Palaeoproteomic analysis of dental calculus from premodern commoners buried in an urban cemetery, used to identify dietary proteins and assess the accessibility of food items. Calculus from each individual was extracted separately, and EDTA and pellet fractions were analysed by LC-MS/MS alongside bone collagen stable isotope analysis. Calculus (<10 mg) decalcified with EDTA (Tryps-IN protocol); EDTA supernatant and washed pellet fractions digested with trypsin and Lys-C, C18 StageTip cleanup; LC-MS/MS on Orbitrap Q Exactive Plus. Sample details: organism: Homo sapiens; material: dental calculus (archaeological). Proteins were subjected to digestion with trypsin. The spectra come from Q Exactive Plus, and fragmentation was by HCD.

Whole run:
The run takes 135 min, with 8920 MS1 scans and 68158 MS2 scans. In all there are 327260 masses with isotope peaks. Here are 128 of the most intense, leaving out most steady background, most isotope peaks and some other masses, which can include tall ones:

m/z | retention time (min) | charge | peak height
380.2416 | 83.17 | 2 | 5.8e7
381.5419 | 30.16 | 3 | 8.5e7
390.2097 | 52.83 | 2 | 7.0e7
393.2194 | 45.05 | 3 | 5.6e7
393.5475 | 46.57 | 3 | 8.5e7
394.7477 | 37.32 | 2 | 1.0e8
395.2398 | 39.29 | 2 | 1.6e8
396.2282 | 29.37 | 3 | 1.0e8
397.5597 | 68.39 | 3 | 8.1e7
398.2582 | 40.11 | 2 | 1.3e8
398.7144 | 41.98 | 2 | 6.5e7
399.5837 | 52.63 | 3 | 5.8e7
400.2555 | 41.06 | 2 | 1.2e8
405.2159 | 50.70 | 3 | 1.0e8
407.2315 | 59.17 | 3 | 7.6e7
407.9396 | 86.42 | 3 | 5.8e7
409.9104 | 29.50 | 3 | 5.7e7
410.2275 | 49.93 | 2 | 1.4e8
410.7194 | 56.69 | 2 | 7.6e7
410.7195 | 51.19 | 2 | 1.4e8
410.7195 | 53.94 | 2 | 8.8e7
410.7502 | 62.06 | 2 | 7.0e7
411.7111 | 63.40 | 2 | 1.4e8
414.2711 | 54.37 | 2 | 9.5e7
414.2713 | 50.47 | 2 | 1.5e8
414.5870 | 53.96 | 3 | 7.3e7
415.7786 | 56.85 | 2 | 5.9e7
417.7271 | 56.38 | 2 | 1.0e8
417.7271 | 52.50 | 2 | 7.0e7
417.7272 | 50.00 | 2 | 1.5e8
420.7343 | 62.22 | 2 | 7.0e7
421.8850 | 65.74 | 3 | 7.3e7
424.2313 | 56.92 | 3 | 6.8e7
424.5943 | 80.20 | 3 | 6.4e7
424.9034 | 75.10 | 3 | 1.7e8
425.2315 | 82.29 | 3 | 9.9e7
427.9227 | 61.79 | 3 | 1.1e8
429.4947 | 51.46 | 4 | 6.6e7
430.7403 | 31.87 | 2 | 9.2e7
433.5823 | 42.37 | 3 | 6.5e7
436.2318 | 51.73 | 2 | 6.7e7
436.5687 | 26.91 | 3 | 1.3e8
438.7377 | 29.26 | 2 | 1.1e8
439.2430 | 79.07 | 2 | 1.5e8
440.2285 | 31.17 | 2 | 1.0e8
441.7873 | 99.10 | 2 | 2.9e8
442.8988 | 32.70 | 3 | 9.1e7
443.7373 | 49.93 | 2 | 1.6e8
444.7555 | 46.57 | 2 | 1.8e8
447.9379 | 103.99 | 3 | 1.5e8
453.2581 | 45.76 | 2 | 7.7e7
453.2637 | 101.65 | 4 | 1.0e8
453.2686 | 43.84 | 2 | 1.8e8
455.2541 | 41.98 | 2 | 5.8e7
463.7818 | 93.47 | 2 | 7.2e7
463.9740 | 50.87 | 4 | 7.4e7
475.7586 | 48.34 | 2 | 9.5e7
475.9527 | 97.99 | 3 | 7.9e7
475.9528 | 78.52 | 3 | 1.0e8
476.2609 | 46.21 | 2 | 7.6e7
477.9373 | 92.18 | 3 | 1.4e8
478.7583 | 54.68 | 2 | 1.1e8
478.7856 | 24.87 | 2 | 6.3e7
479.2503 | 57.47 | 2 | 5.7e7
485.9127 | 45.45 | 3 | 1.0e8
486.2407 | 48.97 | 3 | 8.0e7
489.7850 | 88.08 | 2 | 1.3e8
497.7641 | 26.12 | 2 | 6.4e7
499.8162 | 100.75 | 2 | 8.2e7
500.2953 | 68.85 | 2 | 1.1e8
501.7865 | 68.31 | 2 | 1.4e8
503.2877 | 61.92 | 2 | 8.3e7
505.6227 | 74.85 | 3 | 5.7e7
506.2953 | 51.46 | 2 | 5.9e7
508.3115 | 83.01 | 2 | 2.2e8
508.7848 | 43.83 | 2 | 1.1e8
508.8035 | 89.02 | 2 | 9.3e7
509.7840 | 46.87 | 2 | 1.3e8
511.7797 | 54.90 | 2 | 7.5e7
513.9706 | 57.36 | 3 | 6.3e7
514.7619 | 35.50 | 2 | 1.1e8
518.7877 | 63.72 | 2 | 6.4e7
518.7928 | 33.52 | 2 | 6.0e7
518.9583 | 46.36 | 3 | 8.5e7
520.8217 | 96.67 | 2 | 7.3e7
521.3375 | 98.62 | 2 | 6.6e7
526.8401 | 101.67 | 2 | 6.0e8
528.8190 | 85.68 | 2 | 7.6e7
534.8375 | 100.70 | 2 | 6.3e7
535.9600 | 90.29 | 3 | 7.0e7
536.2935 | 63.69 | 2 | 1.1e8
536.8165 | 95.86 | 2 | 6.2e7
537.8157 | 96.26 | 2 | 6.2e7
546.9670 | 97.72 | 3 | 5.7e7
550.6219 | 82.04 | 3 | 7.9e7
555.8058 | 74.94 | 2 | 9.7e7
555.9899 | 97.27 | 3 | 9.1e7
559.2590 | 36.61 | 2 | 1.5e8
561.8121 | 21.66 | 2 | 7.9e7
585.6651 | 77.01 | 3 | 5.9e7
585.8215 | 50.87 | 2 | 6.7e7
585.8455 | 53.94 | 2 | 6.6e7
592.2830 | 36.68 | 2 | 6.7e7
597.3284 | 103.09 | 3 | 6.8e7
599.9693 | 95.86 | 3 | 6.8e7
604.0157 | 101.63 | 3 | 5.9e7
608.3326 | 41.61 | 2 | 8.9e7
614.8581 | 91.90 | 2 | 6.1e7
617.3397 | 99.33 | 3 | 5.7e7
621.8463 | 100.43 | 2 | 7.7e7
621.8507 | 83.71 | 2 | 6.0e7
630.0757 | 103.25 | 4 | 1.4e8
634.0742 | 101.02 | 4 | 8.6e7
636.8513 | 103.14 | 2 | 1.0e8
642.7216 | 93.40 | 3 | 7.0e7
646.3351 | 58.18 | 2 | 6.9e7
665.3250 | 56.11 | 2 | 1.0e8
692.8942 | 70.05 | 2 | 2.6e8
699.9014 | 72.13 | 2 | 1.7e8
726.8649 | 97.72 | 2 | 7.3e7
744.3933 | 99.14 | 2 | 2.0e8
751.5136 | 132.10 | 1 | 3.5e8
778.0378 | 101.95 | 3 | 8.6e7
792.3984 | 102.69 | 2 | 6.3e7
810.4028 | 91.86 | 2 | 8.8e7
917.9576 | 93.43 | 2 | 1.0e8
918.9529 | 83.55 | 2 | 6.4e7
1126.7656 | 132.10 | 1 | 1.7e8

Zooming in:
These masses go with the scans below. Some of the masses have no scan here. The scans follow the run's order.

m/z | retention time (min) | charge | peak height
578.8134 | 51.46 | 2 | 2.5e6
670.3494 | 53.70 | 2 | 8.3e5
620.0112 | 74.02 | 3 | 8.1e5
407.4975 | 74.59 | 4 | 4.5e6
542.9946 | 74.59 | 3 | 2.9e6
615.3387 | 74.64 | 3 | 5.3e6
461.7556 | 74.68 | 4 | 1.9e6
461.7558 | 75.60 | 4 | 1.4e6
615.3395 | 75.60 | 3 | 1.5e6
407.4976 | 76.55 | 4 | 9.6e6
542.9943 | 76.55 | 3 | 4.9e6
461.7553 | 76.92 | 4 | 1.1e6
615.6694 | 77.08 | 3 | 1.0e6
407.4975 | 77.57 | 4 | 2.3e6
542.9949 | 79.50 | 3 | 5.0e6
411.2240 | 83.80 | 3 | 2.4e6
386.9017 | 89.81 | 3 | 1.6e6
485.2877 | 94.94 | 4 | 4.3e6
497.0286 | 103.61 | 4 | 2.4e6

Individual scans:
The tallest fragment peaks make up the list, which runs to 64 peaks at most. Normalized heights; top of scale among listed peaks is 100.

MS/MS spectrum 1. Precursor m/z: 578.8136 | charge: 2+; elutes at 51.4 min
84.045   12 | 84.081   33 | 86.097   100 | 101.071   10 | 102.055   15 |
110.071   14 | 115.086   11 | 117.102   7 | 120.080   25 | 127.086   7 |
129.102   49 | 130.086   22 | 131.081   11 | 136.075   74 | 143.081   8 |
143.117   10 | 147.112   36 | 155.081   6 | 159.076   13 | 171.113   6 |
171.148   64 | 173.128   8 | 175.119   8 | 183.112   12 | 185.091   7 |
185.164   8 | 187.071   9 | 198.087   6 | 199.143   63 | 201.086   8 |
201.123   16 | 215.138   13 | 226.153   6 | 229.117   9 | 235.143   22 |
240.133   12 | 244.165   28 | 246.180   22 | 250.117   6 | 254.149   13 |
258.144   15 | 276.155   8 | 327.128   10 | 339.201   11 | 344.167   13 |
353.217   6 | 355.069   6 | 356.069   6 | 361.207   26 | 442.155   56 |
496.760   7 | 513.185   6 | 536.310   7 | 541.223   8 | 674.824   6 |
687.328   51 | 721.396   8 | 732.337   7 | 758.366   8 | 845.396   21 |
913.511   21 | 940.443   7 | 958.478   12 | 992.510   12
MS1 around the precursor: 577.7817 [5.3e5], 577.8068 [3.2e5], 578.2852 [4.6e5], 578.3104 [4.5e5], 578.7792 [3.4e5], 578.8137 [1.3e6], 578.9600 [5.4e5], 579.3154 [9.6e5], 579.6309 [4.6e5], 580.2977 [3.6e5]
Peak identities: 147.112 y(1) +K | 246.180 y(2) +V | 361.207 y(3) +D | 687.328 y(7) | 344.167 y(7)(2+) | 758.366 y(8) +A | 845.396 y(9) +S | 958.478 y(10) +I | 199.143 b(2) +VV | 129.102 y(1)-H2O | 130.086 y(1)-NH3 | 171.148 a(2) | 327.128 internal PGGN(+0.98) | 442.155 internal PGGN(+0.98)D | 541.223 internal PGGN(+0.98)DV | 84.081 imm K-NH3 | 86.097 imm L/I
Putative peptide: VVISAPGGN(+0.98)DVK
Confidence: probable, 95%

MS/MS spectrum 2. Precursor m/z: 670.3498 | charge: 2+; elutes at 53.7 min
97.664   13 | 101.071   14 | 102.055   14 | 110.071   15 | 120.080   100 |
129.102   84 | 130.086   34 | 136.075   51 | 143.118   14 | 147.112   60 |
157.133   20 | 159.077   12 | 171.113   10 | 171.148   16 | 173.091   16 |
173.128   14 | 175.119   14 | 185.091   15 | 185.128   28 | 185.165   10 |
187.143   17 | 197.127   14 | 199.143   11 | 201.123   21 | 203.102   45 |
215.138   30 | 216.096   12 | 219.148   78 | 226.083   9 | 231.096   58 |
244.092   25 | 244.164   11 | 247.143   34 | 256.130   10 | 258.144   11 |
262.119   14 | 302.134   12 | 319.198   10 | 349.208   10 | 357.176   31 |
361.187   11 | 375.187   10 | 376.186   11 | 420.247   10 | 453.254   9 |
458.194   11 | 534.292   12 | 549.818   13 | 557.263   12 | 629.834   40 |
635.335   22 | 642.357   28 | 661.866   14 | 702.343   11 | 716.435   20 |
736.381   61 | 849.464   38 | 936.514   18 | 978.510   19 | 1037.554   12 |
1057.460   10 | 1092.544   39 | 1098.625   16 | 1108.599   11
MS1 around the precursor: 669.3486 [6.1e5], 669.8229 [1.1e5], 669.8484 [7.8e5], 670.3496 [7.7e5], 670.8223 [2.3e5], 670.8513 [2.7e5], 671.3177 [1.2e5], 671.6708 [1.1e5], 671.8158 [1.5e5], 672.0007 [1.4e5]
Peak identities: 147.112 y(1) +K | 349.208 y(3) +TT | 420.247 y(4) +A | 534.292 y(5) +N | 635.335 y(6) +T | 736.381 y(7) +T | 849.464 y(8) +L | 978.510 y(9) +E | 1092.544 y(10) +N | 247.143 b(2) +VF | 361.187 b(3) +N | 129.102 y(1)-H2O | 130.086 y(1)-NH3 | 219.148 a(2) | 357.176 internal NEL | 102.055 imm E | 120.080 imm F
Putative peptide: VFNELTTNATTK with an M+1 precursor
Confidence: confident, 99%

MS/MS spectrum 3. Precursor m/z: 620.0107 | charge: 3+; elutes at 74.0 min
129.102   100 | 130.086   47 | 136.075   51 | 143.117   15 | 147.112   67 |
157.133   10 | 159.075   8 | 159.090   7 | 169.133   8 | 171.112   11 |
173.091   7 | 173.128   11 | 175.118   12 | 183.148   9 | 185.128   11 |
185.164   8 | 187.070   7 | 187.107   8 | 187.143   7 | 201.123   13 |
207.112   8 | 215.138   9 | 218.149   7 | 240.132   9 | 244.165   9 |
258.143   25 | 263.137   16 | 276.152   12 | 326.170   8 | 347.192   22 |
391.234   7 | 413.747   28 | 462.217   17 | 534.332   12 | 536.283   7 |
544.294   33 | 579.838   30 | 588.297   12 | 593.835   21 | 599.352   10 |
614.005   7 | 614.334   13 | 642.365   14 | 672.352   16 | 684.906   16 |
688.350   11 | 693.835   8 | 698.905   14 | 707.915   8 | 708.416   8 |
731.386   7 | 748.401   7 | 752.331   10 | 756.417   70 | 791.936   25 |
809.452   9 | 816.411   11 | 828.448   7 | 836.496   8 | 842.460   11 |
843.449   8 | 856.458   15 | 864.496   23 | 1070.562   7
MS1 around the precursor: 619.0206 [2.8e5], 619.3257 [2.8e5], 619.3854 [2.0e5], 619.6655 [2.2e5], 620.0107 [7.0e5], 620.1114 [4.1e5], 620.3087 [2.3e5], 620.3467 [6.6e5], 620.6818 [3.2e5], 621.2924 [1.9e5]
Peak identities: -
Putative peptide: no reliable match

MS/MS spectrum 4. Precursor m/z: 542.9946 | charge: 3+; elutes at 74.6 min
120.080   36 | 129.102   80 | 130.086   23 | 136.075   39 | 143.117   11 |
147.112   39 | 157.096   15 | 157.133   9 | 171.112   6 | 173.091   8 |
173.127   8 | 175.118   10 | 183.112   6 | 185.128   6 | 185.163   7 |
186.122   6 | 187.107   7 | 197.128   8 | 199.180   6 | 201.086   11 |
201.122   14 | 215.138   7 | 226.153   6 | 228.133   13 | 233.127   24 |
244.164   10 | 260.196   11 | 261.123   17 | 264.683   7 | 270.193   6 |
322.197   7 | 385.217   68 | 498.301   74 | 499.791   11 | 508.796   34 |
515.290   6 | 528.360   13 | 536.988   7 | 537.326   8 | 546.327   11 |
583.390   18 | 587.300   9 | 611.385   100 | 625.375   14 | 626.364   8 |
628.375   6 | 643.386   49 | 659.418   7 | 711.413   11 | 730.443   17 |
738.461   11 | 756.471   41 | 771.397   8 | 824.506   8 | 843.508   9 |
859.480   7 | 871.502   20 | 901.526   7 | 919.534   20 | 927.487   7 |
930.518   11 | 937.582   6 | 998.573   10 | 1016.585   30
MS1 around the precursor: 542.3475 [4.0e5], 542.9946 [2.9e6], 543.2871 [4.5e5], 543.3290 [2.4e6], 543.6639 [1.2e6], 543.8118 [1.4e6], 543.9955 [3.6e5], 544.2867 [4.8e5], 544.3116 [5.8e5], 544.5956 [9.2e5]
Peak identities: 147.112 y(1) +K | 244.164 y(2) +P | 528.360 y(4) +RK | 264.683 y(4)(2+) | 643.386 y(5) +D | 322.197 y(5)(2+) | 756.471 y(6) +L | 919.534 y(7) +Y | 1016.585 y(8) +P | 508.796 y(8)(2+) | 270.193 b(2) +RL | 385.217 b(3) +D | 498.301 b(4) +L | 611.385 b(5) +L | 871.502 b(7) +PY | 129.102 y(1)-H2O | 130.086 y(1)-NH3 | 226.153 y(2)-H2O | 625.375 y(5)-H2O | 626.364 y(5)-NH3 | 738.461 y(6)-H2O | 901.526 y(7)-H2O | 998.573 y(8)-H2O | 499.791 y(8)-H2O(2+) | 583.390 a(5) | 843.508 a(7) | 536.988 precursor-H2O(3+) | 233.127 internal PY-CO | 261.123 internal PY | 136.075 imm Y | 537.326 precursor-H2O(3+) 13C
Putative peptide: RLDLLPYLDRKPK
Confidence: confident, 99%
Likely also present: GVAEAIINATK (2+, m/z 543.81): 157.096 b(2) | 228.133 b(3) | 546.327 y(5) | 730.443 y(7) | 859.480 y(8) | 930.518 y(9)

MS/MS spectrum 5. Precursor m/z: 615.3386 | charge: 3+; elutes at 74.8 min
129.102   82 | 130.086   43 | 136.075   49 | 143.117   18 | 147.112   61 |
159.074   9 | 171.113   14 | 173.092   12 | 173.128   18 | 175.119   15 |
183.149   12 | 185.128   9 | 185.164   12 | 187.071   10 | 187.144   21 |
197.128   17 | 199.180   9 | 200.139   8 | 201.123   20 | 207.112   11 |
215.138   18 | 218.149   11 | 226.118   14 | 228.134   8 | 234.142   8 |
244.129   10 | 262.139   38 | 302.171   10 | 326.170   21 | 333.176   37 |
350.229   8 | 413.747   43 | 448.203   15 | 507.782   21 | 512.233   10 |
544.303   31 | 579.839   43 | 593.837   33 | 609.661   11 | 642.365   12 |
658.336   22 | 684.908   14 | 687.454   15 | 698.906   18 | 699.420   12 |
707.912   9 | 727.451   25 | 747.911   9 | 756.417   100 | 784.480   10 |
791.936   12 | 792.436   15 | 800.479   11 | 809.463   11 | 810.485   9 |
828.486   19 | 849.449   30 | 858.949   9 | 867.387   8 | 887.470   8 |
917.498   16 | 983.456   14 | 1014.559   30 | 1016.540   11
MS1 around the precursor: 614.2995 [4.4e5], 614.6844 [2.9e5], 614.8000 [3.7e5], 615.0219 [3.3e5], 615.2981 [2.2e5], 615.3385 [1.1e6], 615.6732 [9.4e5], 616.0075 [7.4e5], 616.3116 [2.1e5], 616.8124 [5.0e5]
Peak identities: 147.112 y(1) +K | 262.139 y(2) +D | 333.176 y(3) +A | 448.203 y(4) +D | 658.336 y(6) +PL | 413.747 b(7)(2+) | 544.303 b(9)(2+) +FN | 593.837 b(10)(2+) +V | 642.365 b(11)(2+) +P | 698.906 b(12)(2+) +L | 756.417 b(13)(2+) +D | 791.936 b(14)(2+) +A | 849.449 b(15)(2+) +D | 129.102 y(1)-H2O | 130.086 y(1)-NH3 | 244.129 y(2)-H2O | 809.463 b(7)-NH3 | 747.911 b(13)-NH3(2+) | 609.661 precursor-NH3(3+) | 159.074 internal DA-CO | 187.071 internal DA | 197.128 internal VP | 326.170 internal PLD | 512.233 internal PLDAD | 792.436 b(14)(2+) 13C
Putative peptide: RVLVRSDFNVPLDADK
Confidence: confident, 99%
Likely also present: SLRSLGLTPDDVRVVSK (3+, m/z 614.69): 201.123 b(2) | 234.142 y(2) | 687.454 y(6) | 828.486 b(8) | 917.498 y(8) | 1014.559 y(9)

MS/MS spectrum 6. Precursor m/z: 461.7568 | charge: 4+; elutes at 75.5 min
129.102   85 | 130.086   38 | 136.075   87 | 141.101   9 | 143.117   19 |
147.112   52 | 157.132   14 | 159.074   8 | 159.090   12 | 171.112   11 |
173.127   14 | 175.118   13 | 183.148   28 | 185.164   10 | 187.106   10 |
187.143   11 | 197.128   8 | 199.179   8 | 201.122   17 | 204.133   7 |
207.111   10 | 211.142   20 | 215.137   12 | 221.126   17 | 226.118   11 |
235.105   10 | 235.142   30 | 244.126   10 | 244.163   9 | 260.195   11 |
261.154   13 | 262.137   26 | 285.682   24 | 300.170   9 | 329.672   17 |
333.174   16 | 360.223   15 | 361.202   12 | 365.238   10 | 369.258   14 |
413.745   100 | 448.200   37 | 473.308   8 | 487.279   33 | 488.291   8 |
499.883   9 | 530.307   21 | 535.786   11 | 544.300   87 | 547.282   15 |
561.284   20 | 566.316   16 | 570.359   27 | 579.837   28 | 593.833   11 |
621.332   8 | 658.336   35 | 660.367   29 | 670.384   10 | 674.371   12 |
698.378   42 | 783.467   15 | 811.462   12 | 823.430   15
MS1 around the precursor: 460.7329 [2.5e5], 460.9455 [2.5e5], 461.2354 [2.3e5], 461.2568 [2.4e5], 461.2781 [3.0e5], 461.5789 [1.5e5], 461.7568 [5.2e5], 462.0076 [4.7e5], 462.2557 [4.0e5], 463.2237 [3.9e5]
Same neutral mass as scan 5, at another charge. Recurring here: scan 5's b(7)(2+), b(9)(2+), b(10)(2+), y(1), y(2), y(3), y(4) and y(6).
Peak identities: 147.112 y(1) +K | 262.137 y(2) +D | 333.174 y(3) +A | 448.200 y(4) +D | 561.284 y(5) +L | 658.336 y(6) +P | 329.672 y(6)(2+) | 369.258 b(3) +RVL | 413.745 b(7)(2+) | 487.279 b(8)(2+) +F | 544.300 b(9)(2+) +N | 593.833 b(10)(2+) +V | 129.102 y(1)-H2O | 130.086 y(1)-NH3 | 244.126 y(2)-H2O | 535.786 b(9)-NH3(2+)
Putative peptide: RVLVRSDFNVPLDADK
Confidence: confident, 99%

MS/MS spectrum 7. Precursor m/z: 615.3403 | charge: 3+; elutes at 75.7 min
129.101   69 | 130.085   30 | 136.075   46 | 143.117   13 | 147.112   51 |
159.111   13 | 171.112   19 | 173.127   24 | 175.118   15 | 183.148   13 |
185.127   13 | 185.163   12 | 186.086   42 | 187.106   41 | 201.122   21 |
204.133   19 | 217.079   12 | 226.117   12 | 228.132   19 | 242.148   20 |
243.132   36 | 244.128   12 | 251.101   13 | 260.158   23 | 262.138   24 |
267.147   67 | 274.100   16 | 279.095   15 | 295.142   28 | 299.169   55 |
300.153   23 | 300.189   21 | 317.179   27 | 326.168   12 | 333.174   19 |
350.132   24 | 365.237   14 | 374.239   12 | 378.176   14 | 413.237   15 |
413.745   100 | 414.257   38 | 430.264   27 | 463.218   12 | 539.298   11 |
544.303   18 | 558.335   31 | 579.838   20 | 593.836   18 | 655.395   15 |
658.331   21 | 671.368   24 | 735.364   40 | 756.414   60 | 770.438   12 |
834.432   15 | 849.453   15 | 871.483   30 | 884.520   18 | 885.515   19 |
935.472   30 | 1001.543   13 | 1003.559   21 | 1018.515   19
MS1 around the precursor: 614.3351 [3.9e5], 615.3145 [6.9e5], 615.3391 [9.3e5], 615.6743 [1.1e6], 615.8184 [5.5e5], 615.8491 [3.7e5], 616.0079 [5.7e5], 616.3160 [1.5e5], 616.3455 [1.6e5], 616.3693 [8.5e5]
The same neutral mass as scan 6, in a different charge state and at about the same time. The peaks in common include scan 6's b(7)(2+), b(9)(2+), b(10)(2+), y(1), y(2), y(3) and y(6).
Peak identities: 147.112 y(1) +K | 262.138 y(2) +D | 333.174 y(3) +A | 658.331 y(6) +PLD | 1018.515 y(9) +FNV | 413.745 b(7)(2+) | 544.303 b(9)(2+) +FN | 593.836 b(10)(2+) +V | 756.414 b(13)(2+) +PLD | 849.453 b(15)(2+) +AD | 129.101 y(1)-H2O | 130.085 y(1)-NH3 | 244.128 y(2)-H2O | 300.153 internal LDA | 326.168 internal PLD | 350.132 internal SDF
Putative peptide: RVLVRSDFNVPLDADK
Confidence: probable, 90%

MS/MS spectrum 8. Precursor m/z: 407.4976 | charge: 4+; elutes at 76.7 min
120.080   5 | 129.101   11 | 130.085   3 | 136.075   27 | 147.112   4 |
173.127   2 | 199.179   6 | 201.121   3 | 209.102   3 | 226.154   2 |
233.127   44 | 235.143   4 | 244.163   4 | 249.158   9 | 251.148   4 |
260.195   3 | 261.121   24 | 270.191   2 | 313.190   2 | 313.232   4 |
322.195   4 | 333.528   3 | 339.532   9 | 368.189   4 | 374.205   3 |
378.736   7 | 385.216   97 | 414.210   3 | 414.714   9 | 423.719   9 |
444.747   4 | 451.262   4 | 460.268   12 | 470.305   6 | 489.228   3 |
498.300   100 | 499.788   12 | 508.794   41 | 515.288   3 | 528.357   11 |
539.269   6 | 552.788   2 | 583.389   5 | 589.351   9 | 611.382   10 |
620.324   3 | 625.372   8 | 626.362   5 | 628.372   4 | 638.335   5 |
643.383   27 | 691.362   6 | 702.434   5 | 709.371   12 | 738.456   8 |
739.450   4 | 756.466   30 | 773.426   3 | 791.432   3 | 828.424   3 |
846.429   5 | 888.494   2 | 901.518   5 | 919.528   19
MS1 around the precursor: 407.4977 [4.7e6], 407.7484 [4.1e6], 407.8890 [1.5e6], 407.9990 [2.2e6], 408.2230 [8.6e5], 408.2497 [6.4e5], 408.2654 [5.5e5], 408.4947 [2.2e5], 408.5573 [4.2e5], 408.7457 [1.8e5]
The same neutral mass as scan 4, at another charge, but 2 min later. Shared peaks include scan 4's y(1), y(2), y(4), y(5), y(5)(2+), y(6), y(7) and y(8)(2+).
Peak identities: 147.112 y(1) +K | 244.163 y(2) +P | 528.357 y(4) +RK | 643.383 y(5) +D | 322.195 y(5)(2+) | 756.466 y(6) +L | 378.736 y(6)(2+) | 919.528 y(7) +Y | 460.268 y(7)(2+) | 508.794 y(8)(2+) +P | 339.532 y(8)(3+) | 270.191 b(2) +RL | 385.216 b(3) +D | 498.300 b(4) +L | 611.382 b(5) +L | 129.101 y(1)-H2O | 130.085 y(1)-NH3 | 226.154 y(2)-H2O | 625.372 y(5)-H2O | 626.362 y(5)-NH3 | 313.190 y(5)-H2O(2+) | 738.456 y(6)-H2O | 901.518 y(7)-H2O | 451.262 y(7)-H2O(2+) | 499.788 y(8)-H2O(2+) | 368.189 b(3)-NH3 | 470.305 a(4) | 583.389 a(5) | 233.127 internal PY-CO | 261.121 internal PY | 374.205 internal LPY | 489.228 internal PYLD | 773.426 internal PYLDRK | 136.075 imm Y
Putative peptide: RLDLLPYLDRKPK
Confidence: confident, 99%

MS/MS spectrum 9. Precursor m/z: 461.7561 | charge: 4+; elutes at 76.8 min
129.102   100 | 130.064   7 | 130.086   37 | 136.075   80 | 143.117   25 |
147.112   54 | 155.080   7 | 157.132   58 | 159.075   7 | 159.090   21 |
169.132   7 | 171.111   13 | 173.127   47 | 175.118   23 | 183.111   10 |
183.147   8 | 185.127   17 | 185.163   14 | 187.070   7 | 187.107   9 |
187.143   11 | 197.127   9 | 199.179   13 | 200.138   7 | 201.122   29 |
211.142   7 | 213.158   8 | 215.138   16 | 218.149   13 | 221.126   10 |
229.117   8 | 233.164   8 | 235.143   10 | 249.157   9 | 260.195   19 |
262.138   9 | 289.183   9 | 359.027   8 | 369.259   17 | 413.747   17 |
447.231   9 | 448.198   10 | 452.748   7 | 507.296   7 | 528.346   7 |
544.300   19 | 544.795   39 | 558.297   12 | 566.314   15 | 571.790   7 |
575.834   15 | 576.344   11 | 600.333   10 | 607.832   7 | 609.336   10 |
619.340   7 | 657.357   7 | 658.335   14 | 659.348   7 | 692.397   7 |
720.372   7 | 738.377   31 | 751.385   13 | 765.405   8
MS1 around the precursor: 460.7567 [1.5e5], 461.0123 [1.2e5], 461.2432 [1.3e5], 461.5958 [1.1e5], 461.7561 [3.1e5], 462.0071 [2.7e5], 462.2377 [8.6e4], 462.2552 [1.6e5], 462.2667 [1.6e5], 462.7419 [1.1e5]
Same neutral mass as scan 5, in a different charge state, but 2 min later. The peaks in common include scan 5's b(7)(2+), b(9)(2+), y(1), y(2), y(4) and y(6).
Peak identities: 147.112 y(1) +K | 262.138 y(2) +D | 448.198 y(4) +DA | 658.335 y(6) +PL | 738.377 y(13)(2+) | 369.259 b(3) +RVL | 413.747 b(7)(2+) | 544.300 b(9)(2+) +FN | 129.102 y(1)-H2O | 130.086 y(1)-NH3
Putative peptide: RVLVRSDFNVPLDADK
Confidence: probable, 90%

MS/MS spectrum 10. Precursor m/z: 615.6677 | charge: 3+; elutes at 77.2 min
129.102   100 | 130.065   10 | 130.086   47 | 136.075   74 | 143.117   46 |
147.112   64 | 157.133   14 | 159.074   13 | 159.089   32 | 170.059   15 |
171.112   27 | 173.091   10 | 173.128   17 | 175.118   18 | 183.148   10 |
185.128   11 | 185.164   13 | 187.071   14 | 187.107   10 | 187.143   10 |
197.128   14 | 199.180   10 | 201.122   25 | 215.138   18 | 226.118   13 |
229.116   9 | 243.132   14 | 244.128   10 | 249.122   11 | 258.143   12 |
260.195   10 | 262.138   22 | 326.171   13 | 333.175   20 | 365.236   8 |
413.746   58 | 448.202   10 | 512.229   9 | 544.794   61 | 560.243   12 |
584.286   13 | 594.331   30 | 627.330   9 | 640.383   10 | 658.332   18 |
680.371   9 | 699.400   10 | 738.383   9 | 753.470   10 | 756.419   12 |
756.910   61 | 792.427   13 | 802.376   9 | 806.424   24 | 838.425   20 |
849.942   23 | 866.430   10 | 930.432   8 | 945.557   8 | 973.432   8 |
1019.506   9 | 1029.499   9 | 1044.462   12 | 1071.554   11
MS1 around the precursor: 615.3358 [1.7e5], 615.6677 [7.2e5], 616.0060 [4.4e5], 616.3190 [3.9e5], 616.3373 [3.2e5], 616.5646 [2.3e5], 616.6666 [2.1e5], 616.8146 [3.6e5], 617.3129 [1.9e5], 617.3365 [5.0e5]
Peak identities: 147.112 y(1) +K | 262.138 y(2) +D | 333.175 y(3) +A | 448.202 y(4) +D | 658.332 y(6) +PL | 1019.506 y(9) +FN(+0.98)V | 413.746 b(7)(2+) | 544.794 b(9)(2+) +FN(+0.98) | 594.331 b(10)(2+) +V | 699.400 b(12)(2+) +PL | 756.910 b(13)(2+) +D | 792.427 b(14)(2+) +A | 849.942 b(15)(2+) +D | 129.102 y(1)-H2O | 130.086 y(1)-NH3 | 244.128 y(2)-H2O | 1071.554 b(9)-NH3 | 326.171 internal PLD
Putative peptide: RVLVRSDFN(+0.98)VPLDADK
Confidence: possible, 40%

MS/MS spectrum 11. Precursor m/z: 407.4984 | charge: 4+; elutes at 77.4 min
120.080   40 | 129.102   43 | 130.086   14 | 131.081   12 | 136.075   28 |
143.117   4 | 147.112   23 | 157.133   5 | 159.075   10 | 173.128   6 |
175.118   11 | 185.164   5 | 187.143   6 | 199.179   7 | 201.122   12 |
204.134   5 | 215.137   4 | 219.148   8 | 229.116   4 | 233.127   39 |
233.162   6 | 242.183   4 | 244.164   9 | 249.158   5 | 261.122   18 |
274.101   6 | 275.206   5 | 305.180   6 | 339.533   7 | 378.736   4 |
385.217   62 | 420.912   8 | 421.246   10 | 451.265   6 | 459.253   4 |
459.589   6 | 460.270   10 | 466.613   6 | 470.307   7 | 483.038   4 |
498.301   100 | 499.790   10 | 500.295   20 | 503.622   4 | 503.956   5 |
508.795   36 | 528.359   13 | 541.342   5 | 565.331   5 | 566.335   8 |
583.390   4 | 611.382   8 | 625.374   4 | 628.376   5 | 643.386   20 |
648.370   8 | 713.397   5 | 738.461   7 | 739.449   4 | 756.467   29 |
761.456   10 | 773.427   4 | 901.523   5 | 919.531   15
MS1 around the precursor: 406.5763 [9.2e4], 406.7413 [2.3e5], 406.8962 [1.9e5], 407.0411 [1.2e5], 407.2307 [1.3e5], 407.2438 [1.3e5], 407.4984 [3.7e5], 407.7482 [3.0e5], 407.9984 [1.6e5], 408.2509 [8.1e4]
The same neutral mass as scan 4, in a different charge state, but 3 min later. Recurring here: that scan's b(5), y(1), y(2), y(4), y(5), y(6), y(7) and y(8)(2+).
Peak identities: 147.112 y(1) +K | 244.164 y(2) +P | 528.359 y(4) +RK | 643.386 y(5) +D | 756.467 y(6) +L | 378.736 y(6)(2+) | 919.531 y(7) +Y | 460.270 y(7)(2+) | 508.795 y(8)(2+) +P | 339.533 y(8)(3+) | 565.331 y(9)(2+) +L | 385.217 b(3) +RLD | 498.301 b(4) +L | 611.382 b(5) +L | 129.102 y(1)-H2O | 130.086 y(1)-NH3 | 625.374 y(5)-H2O | 738.461 y(6)-H2O | 739.449 y(6)-NH3 | 901.523 y(7)-H2O | 451.265 y(7)-H2O(2+) | 499.790 y(8)-H2O(2+) | 470.307 a(4) | 583.390 a(5) | 201.122 internal LD-CO | 229.116 internal LD | 233.127 internal PY-CO | 261.122 internal PY | 773.427 internal PYLDRK | 136.075 imm Y
Putative peptide: RLDLLPYLDRKPK
Confidence: confident, 99%

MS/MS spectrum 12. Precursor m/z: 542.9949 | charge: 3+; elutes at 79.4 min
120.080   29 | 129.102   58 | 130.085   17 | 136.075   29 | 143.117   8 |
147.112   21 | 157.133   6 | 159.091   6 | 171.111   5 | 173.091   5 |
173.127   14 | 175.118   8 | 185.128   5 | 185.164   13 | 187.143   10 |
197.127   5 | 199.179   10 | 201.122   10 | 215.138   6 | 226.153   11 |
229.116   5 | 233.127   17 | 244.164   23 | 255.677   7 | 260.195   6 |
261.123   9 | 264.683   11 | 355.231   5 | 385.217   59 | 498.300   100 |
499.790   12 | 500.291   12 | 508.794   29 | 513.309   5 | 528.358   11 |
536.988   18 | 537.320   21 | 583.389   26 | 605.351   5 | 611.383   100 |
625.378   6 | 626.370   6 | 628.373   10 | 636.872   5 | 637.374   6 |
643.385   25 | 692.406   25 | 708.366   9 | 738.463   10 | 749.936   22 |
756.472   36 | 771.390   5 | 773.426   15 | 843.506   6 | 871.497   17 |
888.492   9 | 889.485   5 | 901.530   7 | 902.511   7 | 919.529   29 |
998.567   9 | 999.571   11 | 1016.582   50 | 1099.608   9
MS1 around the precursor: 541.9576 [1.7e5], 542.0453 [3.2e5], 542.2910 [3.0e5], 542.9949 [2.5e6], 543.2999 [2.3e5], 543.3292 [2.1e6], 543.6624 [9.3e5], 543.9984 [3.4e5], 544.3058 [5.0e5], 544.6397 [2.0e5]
Same precursor as scan 4, but 5 min later. Shared peaks include that scan's y(2), y(4), y(4)(2+), y(5), y(6), y(7), y(8) and y(8)(2+).
Peak identities: 147.112 y(1) +K | 244.164 y(2) +P | 528.358 y(4) +RK | 264.683 y(4)(2+) | 643.385 y(5) +D | 756.472 y(6) +L | 919.529 y(7) +Y | 1016.582 y(8) +P | 508.794 y(8)(2+) | 385.217 b(3) +RLD | 498.300 b(4) +L | 611.383 b(5) +L | 871.497 b(7) +PY | 1099.608 b(9) +LD | 692.406 b(11)(2+) +RK | 129.102 y(1)-H2O | 130.085 y(1)-NH3 | 226.153 y(2)-H2O | 355.231 y(3)-NH3 | 625.378 y(5)-H2O | 738.463 y(6)-H2O | 902.511 y(7)-NH3 | 998.567 y(8)-H2O | 499.790 y(8)-H2O(2+) | 583.389 a(5) | 843.506 a(7) | 536.988 precursor-H2O(3+) | 537.320 precursor-NH3(3+) | 201.122 internal LD-CO | 229.116 internal LD | 233.127 internal PY-CO | 261.123 internal PY | 513.309 internal LDRK | 773.426 internal PYLDRK | 136.075 imm Y | 500.291 y(8)-H2O(2+) 13C | 999.571 y(8)-H2O 13C
Putative peptide: RLDLLPYLDRKPK
Confidence: confident, 99%

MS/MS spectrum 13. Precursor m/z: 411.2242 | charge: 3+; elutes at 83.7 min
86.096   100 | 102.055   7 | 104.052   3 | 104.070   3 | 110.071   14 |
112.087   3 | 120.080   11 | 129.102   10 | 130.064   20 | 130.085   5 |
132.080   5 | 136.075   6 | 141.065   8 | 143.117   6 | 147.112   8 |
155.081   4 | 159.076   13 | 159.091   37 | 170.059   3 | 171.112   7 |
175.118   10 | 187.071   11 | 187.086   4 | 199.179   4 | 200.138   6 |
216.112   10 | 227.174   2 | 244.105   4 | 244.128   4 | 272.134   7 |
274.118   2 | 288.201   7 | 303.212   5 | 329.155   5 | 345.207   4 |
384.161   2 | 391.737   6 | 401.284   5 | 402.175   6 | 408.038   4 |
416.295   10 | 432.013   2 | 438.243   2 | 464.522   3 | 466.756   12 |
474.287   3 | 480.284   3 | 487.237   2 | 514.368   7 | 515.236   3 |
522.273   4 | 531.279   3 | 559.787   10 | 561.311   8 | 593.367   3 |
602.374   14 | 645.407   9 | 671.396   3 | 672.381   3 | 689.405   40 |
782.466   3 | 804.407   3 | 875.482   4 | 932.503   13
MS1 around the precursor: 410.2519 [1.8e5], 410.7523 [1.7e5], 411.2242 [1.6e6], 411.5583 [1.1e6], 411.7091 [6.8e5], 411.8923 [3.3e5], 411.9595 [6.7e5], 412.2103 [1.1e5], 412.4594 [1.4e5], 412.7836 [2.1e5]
Peak identities: 147.112 y(1) +K | 303.212 y(2) +R | 416.295 y(3) +L | 602.374 y(4) +W | 689.405 y(5) +S | 345.207 y(5)(2+) | 875.482 y(6) +W | 438.243 y(6)(2+) | 932.503 y(7) +G | 466.756 y(7)(2+) | 531.279 y(8)(2+) +E | 559.787 y(9)(2+) +G | 171.112 b(2) +LG | 129.102 y(1)-H2O | 130.085 y(1)-NH3 | 200.138 y(3)-NH3(2+) | 671.396 y(5)-H2O | 672.381 y(5)-NH3 | 522.273 y(8)-H2O(2+) | 143.117 a(2) | 159.076 internal GE-CO | 187.071 internal GE | 216.112 internal GW-CO | 244.105 internal GW | 274.118 internal WS | 86.096 imm L/I | 102.055 imm E | 112.087 imm R-NH3 | 159.091 imm W
Putative peptide: LGEGWSWLRK
Confidence: confident, 99%
Likely also present: RDGWM(+15.99)AEHMLILR (4+, m/z 411.71): 175.118 y(1) | 272.134 b(2) | 288.201 y(2) | 329.155 b(3) | 401.284 y(3) | 514.368 y(4) | 515.236 b(4) | 645.407 y(5) | 782.466 y(6)

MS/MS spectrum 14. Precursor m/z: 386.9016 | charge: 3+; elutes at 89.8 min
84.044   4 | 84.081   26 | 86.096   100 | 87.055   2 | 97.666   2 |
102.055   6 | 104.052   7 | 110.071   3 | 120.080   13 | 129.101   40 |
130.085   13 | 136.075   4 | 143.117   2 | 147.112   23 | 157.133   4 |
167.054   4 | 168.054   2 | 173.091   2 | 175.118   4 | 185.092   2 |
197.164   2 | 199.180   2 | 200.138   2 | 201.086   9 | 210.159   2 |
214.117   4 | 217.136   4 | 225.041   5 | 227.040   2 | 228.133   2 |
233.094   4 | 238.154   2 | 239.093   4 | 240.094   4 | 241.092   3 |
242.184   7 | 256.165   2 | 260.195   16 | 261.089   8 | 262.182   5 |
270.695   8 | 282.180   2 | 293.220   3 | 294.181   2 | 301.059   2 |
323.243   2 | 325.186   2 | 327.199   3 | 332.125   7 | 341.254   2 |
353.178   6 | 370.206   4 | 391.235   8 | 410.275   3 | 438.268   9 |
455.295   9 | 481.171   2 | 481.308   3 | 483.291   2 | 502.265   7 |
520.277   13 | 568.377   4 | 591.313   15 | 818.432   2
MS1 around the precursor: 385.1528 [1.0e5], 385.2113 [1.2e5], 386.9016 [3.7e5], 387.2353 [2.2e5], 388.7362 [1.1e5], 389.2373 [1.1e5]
Peak identities: 147.112 y(1) +K | 260.195 y(2) +L | 391.235 y(3) +M | 520.277 y(4) +E | 591.313 y(5) +A | 818.432 y(7) +NI | 242.184 b(2) +LK | 341.254 b(3) +V | 455.295 b(4) +N | 568.377 b(5) +I | 129.101 y(1)-H2O | 130.085 y(1)-NH3 | 502.265 y(4)-H2O | 323.243 b(3)-H2O | 438.268 b(4)-NH3 | 173.091 internal AE-CO | 200.138 internal NI-CO | 201.086 internal AE | 214.117 internal VN | 228.133 internal NI | 233.094 internal EM-CO | 261.089 internal EM | 327.199 internal VNI | 332.125 internal AEM | 84.044 imm E-H2O | 84.081 imm K-NH3 | 86.096 imm L/I | 87.055 imm N | 102.055 imm E | 104.052 imm M
Putative peptide: LKVNIAEMLK
Confidence: confident, 99%

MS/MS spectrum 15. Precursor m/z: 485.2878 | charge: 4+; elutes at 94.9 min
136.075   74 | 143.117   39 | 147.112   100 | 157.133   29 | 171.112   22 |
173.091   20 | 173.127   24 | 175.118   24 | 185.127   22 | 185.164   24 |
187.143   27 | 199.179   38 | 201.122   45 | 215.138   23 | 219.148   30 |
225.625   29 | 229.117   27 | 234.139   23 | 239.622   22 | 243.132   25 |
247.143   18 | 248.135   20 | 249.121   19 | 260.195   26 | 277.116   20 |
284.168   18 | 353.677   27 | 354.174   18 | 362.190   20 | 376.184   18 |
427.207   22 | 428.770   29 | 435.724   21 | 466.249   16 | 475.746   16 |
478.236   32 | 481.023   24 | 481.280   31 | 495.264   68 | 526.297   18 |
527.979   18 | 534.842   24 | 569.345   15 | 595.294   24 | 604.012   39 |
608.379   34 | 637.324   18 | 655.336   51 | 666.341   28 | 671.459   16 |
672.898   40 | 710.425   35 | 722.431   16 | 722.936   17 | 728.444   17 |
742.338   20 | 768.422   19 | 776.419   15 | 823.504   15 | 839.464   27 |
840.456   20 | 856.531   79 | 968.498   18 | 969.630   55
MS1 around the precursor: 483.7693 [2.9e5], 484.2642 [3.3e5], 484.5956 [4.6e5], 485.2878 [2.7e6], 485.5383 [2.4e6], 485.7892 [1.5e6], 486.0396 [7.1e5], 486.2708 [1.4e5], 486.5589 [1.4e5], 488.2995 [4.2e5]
Peak identities: 147.112 y(1) +K | 260.195 y(2) +L | 671.459 y(6) | 856.531 y(8) +GQ | 428.770 y(8)(2+) | 534.842 y(10)(2+) +VL | 608.379 y(11)(2+) +F | 672.898 y(12)(2+) +E | 722.431 y(13)(2+) +V | 604.012 y(17)(3+) | 495.264 b(5) | 248.135 b(5)(2+) | 362.190 b(7)(2+) +VE | 435.724 b(8)(2+) +F | 478.236 b(5)-NH3 | 239.622 b(5)-NH3(2+) | 353.677 b(7)-NH3(2+) | 427.207 b(8)-NH3(2+) | 481.023 precursor-NH3(4+) | 376.184 internal VEF | 722.936 y(13)(2+) 13C
Putative peptide: KAGTHVEFVLGQIRAALK
Confidence: confident, 99%

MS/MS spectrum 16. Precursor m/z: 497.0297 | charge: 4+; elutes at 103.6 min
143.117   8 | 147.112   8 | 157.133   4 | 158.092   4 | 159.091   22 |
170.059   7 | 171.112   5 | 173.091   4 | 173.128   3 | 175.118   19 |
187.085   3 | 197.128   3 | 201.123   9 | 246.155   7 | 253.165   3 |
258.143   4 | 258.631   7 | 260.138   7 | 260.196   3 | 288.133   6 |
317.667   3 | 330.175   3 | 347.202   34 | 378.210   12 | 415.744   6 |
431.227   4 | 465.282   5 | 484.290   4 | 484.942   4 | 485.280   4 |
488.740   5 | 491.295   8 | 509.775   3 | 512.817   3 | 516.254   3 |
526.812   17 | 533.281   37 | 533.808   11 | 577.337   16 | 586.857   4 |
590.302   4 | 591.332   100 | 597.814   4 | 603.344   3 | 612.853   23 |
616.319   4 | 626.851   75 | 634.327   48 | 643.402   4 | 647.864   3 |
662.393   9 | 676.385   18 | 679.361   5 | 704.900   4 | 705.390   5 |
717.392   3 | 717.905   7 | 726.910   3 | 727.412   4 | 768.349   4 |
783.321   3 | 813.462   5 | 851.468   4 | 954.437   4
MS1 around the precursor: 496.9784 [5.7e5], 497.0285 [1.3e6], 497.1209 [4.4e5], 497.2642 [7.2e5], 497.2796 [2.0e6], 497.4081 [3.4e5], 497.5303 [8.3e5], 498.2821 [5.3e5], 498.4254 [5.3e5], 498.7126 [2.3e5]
Peak identities: 175.118 y(1) +R | 246.155 y(2) +A | 347.202 y(3) +T | 533.281 y(4) +W | 634.327 y(5) +T | 317.667 y(5)(2+) | 484.290 b(4) | 378.210 b(6)(2+) +RD | 491.295 b(8)(2+) +IL | 526.812 b(9)(2+) +A | 591.332 b(10)(2+) +E | 626.851 b(11)(2+) +A | 676.385 b(12)(2+) +V | 726.910 b(13)(2+) +T | 484.942 b(13)(3+) | 158.092 y(1)-NH3 | 330.175 y(3)-NH3 | 516.254 y(4)-NH3 | 258.631 y(4)-NH3(2+) | 616.319 y(5)-H2O | 253.165 b(2)-NH3 | 851.468 b(7)-NH3 | 717.905 b(13)-H2O(2+) | 143.117 internal AV-CO | 171.112 internal AV | 173.091 internal TA | 173.128 internal VT-CO | 201.123 internal VT | 260.138 internal TW-CO | 288.133 internal TW | 159.091 imm W | 485.280 b(13)(3+) 13C | 727.412 b(13)(2+) 13C
Putative peptide: LRVDRDILAEAVTWTAR
Confidence: confident, 99%

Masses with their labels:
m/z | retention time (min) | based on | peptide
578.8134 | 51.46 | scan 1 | VVISAPGGN(+0.98)DVK
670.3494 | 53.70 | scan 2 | VFNELTTNATTK with an M+1 precursor
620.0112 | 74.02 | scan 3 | unknown
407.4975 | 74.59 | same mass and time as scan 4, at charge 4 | RLDLLPYLDRKPK
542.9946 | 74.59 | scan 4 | RLDLLPYLDRKPK
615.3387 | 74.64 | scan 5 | RVLVRSDFNVPLDADK
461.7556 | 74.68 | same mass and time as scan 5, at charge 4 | RVLVRSDFNVPLDADK
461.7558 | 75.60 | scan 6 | RVLVRSDFNVPLDADK
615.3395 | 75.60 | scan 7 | RVLVRSDFNVPLDADK
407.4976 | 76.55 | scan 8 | RLDLLPYLDRKPK
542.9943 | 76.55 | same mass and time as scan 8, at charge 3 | RLDLLPYLDRKPK
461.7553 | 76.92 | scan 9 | RVLVRSDFNVPLDADK
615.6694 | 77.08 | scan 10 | RVLVRSDFN(+0.98)VPLDADK (only a guess)
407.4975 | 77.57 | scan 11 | RLDLLPYLDRKPK
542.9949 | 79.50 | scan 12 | RLDLLPYLDRKPK
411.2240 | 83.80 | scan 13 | LGEGWSWLRK
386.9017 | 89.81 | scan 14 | LKVNIAEMLK
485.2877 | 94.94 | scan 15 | KAGTHVEFVLGQIRAALK
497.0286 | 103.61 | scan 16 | LRVDRDILAEAVTWTAR